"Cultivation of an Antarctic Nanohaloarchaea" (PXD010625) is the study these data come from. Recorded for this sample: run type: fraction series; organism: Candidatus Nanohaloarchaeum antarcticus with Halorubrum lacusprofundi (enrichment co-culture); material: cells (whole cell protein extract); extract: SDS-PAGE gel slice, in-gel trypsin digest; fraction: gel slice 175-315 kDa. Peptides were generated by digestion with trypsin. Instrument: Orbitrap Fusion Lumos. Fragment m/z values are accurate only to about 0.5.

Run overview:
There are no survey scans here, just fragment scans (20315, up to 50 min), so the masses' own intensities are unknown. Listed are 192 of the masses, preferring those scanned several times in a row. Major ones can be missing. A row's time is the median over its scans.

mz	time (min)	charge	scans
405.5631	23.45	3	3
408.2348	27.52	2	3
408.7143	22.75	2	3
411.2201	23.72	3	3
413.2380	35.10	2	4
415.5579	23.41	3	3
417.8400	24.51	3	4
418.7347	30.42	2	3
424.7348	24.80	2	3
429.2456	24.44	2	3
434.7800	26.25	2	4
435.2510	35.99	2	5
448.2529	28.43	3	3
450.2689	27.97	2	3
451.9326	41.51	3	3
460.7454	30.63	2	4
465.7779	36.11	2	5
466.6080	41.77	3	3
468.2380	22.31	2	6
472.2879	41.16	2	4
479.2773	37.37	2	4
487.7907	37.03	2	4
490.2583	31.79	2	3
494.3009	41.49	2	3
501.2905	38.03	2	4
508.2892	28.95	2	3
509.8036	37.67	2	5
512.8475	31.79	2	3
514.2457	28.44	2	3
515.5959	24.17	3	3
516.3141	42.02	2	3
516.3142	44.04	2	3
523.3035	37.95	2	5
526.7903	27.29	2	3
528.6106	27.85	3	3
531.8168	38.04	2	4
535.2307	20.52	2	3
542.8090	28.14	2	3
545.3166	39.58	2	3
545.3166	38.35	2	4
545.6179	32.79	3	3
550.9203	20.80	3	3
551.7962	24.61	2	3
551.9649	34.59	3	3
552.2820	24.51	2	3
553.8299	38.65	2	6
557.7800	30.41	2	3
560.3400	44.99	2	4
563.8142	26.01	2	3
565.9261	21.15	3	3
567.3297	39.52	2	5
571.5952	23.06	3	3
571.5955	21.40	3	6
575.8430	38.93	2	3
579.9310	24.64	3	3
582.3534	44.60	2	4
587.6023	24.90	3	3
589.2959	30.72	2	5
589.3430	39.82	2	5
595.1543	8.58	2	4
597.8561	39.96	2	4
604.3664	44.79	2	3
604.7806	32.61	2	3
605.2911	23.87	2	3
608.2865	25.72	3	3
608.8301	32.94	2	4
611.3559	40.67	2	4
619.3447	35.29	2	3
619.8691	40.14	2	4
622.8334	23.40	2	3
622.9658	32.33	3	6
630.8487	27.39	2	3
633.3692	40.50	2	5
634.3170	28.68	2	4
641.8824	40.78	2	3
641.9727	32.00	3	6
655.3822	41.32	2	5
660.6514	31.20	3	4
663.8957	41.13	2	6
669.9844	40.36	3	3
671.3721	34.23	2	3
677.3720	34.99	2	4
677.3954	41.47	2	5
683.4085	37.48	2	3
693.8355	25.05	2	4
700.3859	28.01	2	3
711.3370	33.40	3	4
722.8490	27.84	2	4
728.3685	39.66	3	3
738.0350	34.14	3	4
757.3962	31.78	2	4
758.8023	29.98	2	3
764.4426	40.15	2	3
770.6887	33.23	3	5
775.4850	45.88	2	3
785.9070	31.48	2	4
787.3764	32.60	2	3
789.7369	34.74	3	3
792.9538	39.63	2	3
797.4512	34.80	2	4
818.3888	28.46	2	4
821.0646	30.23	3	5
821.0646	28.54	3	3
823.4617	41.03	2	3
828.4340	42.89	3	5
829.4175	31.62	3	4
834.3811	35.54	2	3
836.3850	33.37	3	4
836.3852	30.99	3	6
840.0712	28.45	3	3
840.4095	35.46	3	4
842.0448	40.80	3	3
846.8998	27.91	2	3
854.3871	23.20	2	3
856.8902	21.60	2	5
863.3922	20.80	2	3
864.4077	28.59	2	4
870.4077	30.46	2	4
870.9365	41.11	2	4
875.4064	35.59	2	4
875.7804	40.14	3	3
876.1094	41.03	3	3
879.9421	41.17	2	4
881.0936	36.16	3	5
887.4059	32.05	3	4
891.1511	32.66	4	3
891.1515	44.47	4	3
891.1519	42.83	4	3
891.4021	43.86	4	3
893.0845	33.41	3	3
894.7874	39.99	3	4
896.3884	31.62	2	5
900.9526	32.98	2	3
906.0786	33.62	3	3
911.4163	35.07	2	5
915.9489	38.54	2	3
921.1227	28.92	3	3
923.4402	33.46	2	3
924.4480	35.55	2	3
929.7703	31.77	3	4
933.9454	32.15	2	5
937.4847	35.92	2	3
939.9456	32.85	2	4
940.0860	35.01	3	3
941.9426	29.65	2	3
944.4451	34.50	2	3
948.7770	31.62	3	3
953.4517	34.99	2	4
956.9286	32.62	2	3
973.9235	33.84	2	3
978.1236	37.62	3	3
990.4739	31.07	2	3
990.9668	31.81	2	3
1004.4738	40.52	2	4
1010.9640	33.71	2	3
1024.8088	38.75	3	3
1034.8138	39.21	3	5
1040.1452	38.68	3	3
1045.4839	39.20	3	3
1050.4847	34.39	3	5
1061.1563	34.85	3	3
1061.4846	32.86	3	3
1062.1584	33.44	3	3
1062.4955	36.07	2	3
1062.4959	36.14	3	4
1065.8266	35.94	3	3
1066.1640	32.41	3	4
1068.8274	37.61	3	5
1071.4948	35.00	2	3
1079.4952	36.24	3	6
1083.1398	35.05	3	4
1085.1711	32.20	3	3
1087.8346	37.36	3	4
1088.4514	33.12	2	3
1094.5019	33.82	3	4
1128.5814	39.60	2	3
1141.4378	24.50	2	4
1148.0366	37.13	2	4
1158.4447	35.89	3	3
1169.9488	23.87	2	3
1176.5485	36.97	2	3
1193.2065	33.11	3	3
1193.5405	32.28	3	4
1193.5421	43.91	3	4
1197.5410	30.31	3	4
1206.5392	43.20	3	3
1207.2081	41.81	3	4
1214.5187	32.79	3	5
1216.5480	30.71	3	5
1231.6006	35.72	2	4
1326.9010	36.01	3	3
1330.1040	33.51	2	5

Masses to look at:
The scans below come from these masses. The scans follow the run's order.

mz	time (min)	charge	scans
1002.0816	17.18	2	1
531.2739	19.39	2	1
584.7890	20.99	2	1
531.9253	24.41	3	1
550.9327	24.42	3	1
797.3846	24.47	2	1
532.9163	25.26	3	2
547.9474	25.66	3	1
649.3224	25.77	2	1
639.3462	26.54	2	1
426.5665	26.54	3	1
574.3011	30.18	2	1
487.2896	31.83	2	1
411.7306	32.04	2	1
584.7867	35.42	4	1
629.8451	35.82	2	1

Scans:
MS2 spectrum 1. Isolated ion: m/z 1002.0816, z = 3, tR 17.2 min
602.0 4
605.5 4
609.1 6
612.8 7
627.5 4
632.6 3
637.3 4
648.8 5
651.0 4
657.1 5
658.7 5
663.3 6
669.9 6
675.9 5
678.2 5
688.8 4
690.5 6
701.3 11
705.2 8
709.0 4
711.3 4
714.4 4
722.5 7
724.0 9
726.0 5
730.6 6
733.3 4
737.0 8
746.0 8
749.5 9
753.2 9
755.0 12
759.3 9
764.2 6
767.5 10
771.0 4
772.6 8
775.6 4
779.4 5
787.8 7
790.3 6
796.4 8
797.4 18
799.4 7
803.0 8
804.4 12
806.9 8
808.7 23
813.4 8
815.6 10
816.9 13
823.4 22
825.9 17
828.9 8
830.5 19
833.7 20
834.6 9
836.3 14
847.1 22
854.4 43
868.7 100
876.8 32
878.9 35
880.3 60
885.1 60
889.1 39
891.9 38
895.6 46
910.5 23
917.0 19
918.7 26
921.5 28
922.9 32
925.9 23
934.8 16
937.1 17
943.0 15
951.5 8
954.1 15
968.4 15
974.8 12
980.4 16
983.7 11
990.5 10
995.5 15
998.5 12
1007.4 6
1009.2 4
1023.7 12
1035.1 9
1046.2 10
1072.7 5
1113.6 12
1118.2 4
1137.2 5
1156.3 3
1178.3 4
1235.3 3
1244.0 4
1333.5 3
Explained peaks: none
Proposed peptide: unknown

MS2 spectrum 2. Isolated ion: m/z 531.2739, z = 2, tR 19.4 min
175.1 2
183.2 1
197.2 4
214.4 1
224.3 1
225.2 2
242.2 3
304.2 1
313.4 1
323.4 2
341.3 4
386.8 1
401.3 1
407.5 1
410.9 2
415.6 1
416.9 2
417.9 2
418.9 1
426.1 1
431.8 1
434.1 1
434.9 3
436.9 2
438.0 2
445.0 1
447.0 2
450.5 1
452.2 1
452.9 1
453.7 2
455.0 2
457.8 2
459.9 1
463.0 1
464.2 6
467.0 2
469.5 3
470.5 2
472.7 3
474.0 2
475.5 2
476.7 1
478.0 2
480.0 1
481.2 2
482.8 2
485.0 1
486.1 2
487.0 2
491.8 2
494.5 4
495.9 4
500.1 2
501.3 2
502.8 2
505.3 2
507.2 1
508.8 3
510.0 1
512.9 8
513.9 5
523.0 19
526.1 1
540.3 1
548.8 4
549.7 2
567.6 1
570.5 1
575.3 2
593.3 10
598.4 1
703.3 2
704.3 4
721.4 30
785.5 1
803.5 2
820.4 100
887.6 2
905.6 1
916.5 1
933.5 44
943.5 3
Explained peaks: y3 = 464.2, y4 = 593.3, y5 = 721.4, y6 = 820.4, y7 = 933.5, b2 = 242.2, b3 = 341.3, b4 = 469.5, b7 = 887.6, y5-NH3 = 704.3, b3-H2O = 323.4
Proposed peptide: KIVQEC[Carbamidomethyl]ER (95%)

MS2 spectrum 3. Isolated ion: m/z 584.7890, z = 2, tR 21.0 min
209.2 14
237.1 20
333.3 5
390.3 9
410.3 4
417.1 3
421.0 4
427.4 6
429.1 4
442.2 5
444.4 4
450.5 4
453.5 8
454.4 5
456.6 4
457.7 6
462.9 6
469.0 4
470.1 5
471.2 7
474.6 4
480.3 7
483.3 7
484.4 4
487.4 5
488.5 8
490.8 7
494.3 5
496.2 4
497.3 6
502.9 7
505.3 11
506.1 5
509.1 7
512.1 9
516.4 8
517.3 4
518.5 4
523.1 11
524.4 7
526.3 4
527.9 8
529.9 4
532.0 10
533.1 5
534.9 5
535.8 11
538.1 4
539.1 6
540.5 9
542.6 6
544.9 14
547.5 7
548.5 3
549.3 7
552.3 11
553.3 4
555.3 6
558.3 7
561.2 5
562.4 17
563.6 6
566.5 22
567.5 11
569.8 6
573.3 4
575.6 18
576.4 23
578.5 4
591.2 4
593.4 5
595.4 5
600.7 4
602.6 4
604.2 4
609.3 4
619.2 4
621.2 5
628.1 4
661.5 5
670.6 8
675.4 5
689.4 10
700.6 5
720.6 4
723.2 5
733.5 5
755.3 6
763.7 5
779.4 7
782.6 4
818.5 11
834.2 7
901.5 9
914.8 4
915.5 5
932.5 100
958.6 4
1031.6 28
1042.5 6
Explained peaks: y3 = 390.3, y4 = 505.3, y6 = 689.4, y7 = 818.5, y8 = 932.5, y9 = 1031.6, y9^2 = 516.4, b2 = 237.1, b4 = 480.3, b5 = 593.4, b7 = 779.4, y5-H2O = 558.3, y8-NH3 = 915.5, b3-H2O = 333.3, a2 = 209.2
Proposed peptide: HVNELADTNR (99%)

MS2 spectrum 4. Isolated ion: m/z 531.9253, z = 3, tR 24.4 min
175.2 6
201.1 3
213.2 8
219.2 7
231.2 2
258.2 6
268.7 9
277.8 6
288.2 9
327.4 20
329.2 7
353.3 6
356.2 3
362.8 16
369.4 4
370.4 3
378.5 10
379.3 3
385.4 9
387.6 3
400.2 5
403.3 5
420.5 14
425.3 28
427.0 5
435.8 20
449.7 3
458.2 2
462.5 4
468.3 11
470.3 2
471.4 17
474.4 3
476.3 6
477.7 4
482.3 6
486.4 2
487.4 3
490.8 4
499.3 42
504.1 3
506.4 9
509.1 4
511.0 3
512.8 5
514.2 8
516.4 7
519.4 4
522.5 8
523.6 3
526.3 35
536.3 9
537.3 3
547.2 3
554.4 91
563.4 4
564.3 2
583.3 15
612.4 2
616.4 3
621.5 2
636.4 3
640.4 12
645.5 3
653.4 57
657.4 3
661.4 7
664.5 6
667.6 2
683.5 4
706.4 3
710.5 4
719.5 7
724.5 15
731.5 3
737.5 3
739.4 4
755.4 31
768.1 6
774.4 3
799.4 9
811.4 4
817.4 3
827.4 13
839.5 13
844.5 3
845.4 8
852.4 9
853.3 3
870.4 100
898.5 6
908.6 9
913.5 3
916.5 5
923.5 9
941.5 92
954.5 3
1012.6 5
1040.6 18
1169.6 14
Explained peaks: y1 = 175.2, y2 = 288.2, y3 = 425.3, y3^2 = 213.2, y4 = 554.4, y5 = 653.4, y5^2 = 327.4, y6 = 724.5, y6^2 = 362.8, y7 = 839.5, y7^2 = 420.5, y8 = 954.5, y9^2 = 506.4, y11^2 = 621.5, y13^2 = 719.5, b3 = 353.3, b4 = 468.3, b5 = 583.3, b6 = 640.4, b7 = 755.4, b7^2 = 378.5, b8 = 870.4, b8^2 = 435.8, b9 = 941.5, b9^2 = 471.4, b10 = 1040.6, b11 = 1169.6, y4-H2O = 536.3, y5-NH3 = 636.4, y6-H2O = 706.4, b8-H2O = 852.4, b9-H2O = 923.5, precursor-H2O^3 = 526.3
Proposed peptide: RPVDDGDDAVEHLR (99%)

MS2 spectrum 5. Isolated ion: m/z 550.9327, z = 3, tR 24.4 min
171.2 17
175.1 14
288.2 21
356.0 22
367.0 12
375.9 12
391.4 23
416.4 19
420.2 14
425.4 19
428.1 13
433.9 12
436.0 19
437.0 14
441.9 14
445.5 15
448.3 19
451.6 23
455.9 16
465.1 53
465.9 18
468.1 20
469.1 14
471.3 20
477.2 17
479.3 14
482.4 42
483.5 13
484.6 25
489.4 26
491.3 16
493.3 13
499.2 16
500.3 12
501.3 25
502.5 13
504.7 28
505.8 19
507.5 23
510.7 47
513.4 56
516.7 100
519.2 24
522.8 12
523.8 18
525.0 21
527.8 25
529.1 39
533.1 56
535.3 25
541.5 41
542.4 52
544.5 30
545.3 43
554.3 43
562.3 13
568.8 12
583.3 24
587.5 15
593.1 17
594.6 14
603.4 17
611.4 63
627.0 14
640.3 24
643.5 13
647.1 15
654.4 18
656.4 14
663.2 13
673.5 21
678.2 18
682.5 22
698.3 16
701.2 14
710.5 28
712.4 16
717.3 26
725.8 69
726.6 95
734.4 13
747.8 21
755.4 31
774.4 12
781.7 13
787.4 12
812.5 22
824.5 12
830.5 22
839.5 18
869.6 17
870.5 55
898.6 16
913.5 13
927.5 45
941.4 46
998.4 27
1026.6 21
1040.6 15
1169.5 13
Against scan 4, the neutral mass is about 57.02 Da heavier. Shared peaks include that scan's b8, b8^2, b9, b9^2, b10, b11, y1 and y2. Moved by the same mass, divided by the ion's charge: that scan's y3 to 482.4, y4 to 611.4, y5 to 710.5, y5^2 to 356.0, y13^2 to 747.8.
Explained peaks: y1 = 175.1, y2 = 288.2, y3 = 482.4, y4 = 611.4, y5 = 710.5, y5^2 = 356.0, y13^2 = 747.8, b5 = 583.3, b6 = 640.3, b7 = 755.4, b8 = 870.5, b8^2 = 436.0, b9 = 941.4, b9^2 = 471.3, b10 = 1040.6, b11 = 1169.5, b12^2 = 682.5, precursor-H2O^3 = 545.3, y3 13C = 483.5
Proposed peptide: RPVDDGDDAVEH[Carbamidomethyl]LR (85%)

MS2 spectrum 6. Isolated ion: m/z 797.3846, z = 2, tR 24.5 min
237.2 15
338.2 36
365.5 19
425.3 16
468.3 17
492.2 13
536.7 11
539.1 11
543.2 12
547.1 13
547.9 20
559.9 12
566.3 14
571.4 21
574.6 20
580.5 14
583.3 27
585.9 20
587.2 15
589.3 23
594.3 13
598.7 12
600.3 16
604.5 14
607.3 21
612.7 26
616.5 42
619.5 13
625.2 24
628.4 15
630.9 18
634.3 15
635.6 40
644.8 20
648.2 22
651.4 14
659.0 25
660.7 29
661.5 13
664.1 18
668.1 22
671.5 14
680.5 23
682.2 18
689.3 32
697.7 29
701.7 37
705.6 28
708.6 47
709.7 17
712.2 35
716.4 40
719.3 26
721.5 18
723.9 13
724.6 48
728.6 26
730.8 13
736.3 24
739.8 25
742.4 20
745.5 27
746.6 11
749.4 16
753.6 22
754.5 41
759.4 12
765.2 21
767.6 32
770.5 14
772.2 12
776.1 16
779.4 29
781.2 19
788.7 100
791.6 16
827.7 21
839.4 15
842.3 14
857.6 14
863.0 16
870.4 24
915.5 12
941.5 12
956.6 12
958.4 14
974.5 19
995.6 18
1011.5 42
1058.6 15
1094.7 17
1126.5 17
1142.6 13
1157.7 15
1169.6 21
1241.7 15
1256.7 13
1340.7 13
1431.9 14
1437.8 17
Same neutral mass as scan 4, in a different charge state and at about the same time. Shared peaks include that scan's b4, b5, b8, b9, b11, y3, y6 and y7.
Explained peaks: y3 = 425.3, y6 = 724.6, y7 = 839.4, y9 = 1011.5, y10 = 1126.5, y11 = 1241.7, y12 = 1340.7, y13 = 1437.8, b4 = 468.3, b5 = 583.3, b8 = 870.4, b9 = 941.5, b11 = 1169.6, b2-NH3 = 237.2, b5-NH3 = 566.3, precursor-H2O^2 = 788.7
Proposed peptide: RPVDDGDDAVEHLR (98%)

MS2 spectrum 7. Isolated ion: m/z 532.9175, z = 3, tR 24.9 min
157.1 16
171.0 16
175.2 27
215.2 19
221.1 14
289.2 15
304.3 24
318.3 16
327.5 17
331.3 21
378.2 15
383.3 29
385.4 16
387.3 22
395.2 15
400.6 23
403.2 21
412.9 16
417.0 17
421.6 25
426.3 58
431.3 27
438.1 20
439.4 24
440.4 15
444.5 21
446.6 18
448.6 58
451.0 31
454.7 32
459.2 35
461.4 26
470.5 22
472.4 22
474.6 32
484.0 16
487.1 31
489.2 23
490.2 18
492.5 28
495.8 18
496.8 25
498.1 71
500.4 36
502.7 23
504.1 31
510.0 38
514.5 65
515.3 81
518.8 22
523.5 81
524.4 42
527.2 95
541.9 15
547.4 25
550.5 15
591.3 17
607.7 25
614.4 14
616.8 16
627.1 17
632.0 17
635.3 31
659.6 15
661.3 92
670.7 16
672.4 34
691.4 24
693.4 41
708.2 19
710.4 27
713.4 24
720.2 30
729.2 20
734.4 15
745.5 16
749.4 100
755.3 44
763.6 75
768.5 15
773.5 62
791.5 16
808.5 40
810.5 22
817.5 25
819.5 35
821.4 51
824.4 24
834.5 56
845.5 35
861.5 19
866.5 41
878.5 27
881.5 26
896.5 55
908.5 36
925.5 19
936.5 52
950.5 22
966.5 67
Explained peaks: y1 = 175.2, y3 = 383.3, y4 = 498.1, y5 = 661.3, y6 = 824.4, y6^2 = 412.9, y7 = 925.5, y11^2 = 720.2, y12^2 = 763.6, b6 = 672.4, b7 = 773.5, b7^2 = 387.3, b8 = 936.5, b9^2 = 550.5, b10^2 = 607.7, y1-H2O = 157.1, precursor-H2O^3 = 527.2
Proposed peptide: ASDRLETYYDHAR (99%)

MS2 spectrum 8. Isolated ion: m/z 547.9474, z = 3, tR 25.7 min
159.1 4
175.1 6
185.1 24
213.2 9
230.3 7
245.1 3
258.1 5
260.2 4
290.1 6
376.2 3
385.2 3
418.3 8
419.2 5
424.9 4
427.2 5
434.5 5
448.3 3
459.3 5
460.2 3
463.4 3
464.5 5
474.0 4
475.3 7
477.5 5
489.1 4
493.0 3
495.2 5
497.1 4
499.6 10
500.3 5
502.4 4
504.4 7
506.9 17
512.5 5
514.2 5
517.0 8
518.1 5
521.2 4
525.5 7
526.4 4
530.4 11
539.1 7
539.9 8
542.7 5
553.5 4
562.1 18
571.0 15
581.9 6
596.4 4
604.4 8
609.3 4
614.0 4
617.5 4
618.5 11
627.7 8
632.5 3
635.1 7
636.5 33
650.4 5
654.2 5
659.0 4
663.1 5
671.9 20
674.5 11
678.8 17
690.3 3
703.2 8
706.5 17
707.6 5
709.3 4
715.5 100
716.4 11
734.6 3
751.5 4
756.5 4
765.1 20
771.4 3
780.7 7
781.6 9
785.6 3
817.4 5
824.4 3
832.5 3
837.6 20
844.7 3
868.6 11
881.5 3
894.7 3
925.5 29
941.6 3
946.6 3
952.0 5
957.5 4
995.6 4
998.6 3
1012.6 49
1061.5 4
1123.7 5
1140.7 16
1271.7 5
Explained peaks: y3 = 418.3, y5 = 618.5, y6 = 781.6, y7 = 868.6, y8 = 925.5, y8^2 = 463.4, y9 = 1012.6, y9^2 = 506.9, y10 = 1140.7, y10^2 = 571.0, y11 = 1271.7, y11^2 = 636.5, y12^2 = 671.9, y13^2 = 715.5, y14^2 = 765.1, b2 = 213.2, b5 = 502.4, b14^2 = 734.6, y13-H2O^2 = 706.5
Proposed peptide: LVSAMQSGSYTVKDR (99%)

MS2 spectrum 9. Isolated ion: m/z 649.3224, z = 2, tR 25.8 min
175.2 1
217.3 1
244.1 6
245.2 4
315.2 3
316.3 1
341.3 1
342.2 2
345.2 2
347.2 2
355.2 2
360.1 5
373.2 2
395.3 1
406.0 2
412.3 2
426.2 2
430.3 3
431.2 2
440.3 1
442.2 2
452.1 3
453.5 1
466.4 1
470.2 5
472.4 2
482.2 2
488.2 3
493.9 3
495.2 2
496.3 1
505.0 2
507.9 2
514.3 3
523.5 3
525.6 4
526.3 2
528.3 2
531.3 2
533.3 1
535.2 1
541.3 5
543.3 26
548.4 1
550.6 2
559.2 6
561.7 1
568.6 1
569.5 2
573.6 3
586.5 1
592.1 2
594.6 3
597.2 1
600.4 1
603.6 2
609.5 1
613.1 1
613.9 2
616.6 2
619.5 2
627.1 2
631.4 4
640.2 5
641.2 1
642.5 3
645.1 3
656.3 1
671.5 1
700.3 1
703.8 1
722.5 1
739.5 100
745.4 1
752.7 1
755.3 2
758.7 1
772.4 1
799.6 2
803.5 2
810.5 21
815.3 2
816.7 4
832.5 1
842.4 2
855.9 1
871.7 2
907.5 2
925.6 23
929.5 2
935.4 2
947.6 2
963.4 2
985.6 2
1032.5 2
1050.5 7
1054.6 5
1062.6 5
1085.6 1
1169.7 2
Explained peaks: y3 = 347.2, y5 = 543.3, y6 = 642.5, y7 = 739.5, y8 = 810.5, y9 = 925.6, y10 = 1054.6, y11 = 1169.7, b3 = 244.1, b5 = 488.2, b6 = 559.2, b8 = 755.3, b4-H2O = 355.2, b5-H2O = 470.2, b6-H2O = 541.3, a6 = 531.3
Proposed peptide: GADEDAPVPVTAR (99%)

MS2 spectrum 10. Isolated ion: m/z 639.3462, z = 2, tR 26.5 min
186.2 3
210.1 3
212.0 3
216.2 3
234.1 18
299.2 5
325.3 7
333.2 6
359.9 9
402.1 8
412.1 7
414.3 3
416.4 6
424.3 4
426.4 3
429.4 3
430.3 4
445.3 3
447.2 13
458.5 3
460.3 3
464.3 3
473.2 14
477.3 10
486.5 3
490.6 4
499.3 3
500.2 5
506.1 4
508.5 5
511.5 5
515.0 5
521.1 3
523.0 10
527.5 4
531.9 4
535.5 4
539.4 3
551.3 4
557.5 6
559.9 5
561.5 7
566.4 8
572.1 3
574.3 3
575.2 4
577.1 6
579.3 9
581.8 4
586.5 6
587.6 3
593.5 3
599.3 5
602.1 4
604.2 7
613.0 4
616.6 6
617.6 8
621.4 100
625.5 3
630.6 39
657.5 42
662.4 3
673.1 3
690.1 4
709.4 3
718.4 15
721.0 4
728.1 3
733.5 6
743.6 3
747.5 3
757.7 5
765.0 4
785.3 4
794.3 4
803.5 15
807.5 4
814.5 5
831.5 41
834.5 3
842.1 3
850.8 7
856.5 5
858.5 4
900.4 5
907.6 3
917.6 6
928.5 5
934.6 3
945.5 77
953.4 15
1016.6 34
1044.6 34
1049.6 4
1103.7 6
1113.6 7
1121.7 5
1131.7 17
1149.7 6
Explained peaks: y2 = 234.1, y3 = 333.2, y4 = 447.2, y6 = 657.5, y10 = 1121.7, b5 = 621.4, b6 = 718.4, b6^2 = 359.9, b7 = 831.5, b8 = 945.5, b8^2 = 473.2, b9 = 1044.6, b9^2 = 523.0, b10 = 1131.7, b10^2 = 566.4, y4-NH3 = 430.3, y8-NH3 = 856.5, b7-NH3 = 814.5, b8-NH3 = 928.5, b10-H2O = 1113.6, a7 = 803.5, a9 = 1016.6, precursor-H2O^2 = 630.6
Proposed peptide: RFTTDPINVSK (99%)

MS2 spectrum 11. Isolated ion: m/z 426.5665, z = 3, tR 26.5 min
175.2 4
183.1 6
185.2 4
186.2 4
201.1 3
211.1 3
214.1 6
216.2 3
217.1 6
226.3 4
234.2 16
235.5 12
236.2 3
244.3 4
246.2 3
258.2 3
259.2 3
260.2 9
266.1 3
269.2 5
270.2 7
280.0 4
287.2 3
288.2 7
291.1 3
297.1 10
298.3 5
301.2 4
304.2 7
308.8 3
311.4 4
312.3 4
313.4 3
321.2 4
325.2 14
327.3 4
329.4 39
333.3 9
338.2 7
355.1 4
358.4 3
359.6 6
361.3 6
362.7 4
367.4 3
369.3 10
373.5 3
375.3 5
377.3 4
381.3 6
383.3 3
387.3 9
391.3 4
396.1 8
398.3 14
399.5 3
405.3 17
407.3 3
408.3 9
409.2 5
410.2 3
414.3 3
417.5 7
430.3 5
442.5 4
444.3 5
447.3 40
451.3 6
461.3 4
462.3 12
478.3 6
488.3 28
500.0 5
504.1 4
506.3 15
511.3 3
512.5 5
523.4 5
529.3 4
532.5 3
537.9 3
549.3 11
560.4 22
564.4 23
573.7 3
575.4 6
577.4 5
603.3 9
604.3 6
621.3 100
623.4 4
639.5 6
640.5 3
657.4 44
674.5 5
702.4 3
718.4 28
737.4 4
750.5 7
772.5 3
Same neutral mass as scan 10, in a different charge state and at about the same time. The peaks in common include that scan's b5, b6, y2, y3, y4 and y6.
Explained peaks: y2 = 234.2, y3 = 333.3, y4 = 447.3, y5 = 560.4, y6 = 657.4, y6^2 = 329.4, y7 = 772.5, b2 = 304.2, b3 = 405.3, b4 = 506.3, b5 = 621.3, b6 = 718.4, b5-H2O = 603.3
Proposed peptide: RFTTDPINVSK (99%)

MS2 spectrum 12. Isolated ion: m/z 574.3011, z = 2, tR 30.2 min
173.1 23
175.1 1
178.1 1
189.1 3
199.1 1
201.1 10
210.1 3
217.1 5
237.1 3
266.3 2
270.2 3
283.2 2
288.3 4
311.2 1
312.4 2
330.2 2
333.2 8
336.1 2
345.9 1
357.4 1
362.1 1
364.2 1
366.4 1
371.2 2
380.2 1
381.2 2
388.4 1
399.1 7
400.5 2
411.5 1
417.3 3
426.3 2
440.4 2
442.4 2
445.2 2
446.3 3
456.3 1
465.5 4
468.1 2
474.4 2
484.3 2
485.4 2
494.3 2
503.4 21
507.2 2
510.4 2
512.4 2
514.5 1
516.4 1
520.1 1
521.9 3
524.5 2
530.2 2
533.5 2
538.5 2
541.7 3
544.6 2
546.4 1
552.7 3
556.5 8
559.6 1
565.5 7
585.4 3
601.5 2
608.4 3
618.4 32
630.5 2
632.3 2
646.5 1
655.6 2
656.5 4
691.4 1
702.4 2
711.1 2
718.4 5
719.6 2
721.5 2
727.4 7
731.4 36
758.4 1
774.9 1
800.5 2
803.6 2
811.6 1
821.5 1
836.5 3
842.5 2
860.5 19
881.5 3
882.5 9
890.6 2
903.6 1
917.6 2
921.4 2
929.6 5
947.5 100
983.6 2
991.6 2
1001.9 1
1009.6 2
Explained peaks: y3 = 333.2, y4 = 446.3, y5 = 503.4, y6 = 618.4, y7 = 731.4, y8 = 860.5, y9 = 947.5, b2 = 201.1, b3 = 288.3, b4 = 417.3, y8-H2O = 842.5, y9-H2O = 929.6, b3-H2O = 270.2, a2 = 173.1, precursor-H2O^2 = 565.5
Proposed peptide: SLSELDGIGTR (99%)

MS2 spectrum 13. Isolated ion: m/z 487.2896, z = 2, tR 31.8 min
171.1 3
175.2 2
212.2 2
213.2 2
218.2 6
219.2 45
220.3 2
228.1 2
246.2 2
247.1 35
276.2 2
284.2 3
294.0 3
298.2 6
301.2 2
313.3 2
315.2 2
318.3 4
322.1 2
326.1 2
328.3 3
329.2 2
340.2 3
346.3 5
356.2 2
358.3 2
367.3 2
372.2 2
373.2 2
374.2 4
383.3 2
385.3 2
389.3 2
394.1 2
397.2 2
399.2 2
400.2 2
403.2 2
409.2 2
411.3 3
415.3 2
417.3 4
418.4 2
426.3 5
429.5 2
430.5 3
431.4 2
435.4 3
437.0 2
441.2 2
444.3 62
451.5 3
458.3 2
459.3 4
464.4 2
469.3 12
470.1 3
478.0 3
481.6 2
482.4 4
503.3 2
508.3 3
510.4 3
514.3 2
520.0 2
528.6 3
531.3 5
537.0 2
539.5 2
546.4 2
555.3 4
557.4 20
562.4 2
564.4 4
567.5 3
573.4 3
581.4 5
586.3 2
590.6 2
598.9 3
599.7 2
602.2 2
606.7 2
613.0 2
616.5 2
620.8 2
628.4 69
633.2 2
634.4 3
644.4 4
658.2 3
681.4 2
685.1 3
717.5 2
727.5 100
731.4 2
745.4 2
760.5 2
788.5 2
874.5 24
Explained peaks: y2 = 218.2, y4 = 444.3, y5 = 557.4, y6 = 628.4, y7 = 727.5, y8 = 874.5, b2 = 247.1, b3 = 346.3, b4 = 417.3, y4-H2O = 426.3, b3-H2O = 328.3, a2 = 219.2, a3 = 318.3
Proposed peptide: VFVALPEAK (99%)

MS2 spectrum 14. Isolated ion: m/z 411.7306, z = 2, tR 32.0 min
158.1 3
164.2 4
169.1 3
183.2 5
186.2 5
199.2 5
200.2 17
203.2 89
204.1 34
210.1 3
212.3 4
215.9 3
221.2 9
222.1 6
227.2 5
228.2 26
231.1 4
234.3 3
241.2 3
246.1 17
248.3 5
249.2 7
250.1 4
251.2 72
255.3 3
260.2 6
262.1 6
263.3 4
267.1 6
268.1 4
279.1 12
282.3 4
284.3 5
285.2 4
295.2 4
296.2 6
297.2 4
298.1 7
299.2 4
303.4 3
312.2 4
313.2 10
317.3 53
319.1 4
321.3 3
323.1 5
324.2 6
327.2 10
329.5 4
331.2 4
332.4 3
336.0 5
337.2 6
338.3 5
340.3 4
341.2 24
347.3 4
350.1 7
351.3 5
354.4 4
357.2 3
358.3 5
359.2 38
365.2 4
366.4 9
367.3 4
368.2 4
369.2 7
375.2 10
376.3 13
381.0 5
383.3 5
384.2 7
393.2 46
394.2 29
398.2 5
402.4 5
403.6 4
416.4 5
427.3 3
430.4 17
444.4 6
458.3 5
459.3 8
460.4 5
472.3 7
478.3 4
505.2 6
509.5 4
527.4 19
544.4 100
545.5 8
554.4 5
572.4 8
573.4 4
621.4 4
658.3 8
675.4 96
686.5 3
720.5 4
Explained peaks: none
Proposed peptide: no confident match

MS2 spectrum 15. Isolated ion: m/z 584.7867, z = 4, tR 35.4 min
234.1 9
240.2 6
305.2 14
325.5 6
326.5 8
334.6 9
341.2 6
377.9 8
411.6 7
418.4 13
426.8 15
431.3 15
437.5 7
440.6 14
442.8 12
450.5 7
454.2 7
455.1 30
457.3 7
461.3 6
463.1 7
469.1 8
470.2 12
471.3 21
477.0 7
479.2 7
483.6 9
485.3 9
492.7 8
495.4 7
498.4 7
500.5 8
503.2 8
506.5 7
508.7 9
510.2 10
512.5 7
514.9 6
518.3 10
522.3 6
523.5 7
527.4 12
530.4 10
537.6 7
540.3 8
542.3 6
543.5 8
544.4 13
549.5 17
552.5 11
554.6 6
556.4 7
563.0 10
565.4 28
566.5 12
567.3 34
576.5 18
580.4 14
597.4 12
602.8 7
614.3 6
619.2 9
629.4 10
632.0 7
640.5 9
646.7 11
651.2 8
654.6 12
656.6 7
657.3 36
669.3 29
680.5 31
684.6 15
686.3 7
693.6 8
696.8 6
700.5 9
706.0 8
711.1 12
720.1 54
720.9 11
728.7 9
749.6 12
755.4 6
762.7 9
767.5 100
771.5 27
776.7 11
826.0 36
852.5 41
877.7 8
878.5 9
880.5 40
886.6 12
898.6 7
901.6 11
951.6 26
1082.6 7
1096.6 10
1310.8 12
Explained peaks: y2 = 234.1, y3 = 305.2, y4 = 418.4, y5 = 565.4, y6 = 680.5, y7 = 767.5, y8 = 880.5, y9 = 951.6, y10 = 1082.6, y12 = 1310.8, y13^2 = 720.1, y15^2 = 826.0, b6 = 686.3, b8 = 898.6, b12^2 = 693.6, b16^2 = 886.6, y13-H2O^2 = 711.1, y16-H2O^2 = 852.5, b2-NH3 = 240.2, b4-NH3 = 470.2, b5-H2O = 597.4, b12-H2O^2 = 684.6, a7 = 755.4, precursor-H2O^4 = 580.4, y5 13C = 566.5
Proposed peptide: QQDDKAPDKPMMALSDFIASK (99%)

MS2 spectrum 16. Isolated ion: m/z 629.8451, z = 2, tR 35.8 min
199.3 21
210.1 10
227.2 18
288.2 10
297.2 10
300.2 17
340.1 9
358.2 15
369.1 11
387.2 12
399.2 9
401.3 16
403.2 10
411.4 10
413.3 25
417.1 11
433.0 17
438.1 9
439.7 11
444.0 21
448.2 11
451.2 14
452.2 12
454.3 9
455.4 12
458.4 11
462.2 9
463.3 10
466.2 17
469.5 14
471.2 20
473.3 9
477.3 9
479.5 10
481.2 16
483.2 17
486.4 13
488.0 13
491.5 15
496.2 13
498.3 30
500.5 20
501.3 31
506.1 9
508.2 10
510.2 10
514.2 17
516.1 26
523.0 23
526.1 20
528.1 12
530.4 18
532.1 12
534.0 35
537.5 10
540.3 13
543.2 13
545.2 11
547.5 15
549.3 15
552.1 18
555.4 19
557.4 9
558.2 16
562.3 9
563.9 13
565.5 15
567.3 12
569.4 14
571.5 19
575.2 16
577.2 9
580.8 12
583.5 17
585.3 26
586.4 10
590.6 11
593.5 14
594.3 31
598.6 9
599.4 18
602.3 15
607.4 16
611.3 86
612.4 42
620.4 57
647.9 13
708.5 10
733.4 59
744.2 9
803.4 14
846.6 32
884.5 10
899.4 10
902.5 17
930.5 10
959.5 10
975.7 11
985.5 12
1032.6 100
Explained peaks: y2 = 288.2, y3 = 448.2, y5 = 620.4, y6 = 733.4, y7 = 846.6, y8 = 975.7, y9 = 1032.6, b2 = 227.2, b4 = 413.3, a2 = 199.3
Proposed peptide: LLGEILGDC[Carbamidomethyl]IR (99%)

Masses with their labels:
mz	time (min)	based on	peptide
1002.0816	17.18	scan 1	unassigned
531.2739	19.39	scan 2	KIVQEC[Carbamidomethyl]ER
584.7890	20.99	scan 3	HVNELADTNR
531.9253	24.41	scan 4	RPVDDGDDAVEHLR
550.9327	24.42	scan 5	RPVDDGDDAVEH[Carbamidomethyl]LR
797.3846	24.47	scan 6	RPVDDGDDAVEHLR
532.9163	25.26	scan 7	ASDRLETYYDHAR
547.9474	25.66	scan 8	LVSAMQSGSYTVKDR
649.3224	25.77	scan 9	GADEDAPVPVTAR
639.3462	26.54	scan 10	RFTTDPINVSK
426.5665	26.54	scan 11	RFTTDPINVSK
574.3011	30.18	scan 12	SLSELDGIGTR
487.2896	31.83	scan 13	VFVALPEAK
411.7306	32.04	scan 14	unassigned
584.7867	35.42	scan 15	QQDDKAPDKPMMALSDFIASK
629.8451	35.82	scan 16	LLGEILGDC[Carbamidomethyl]IR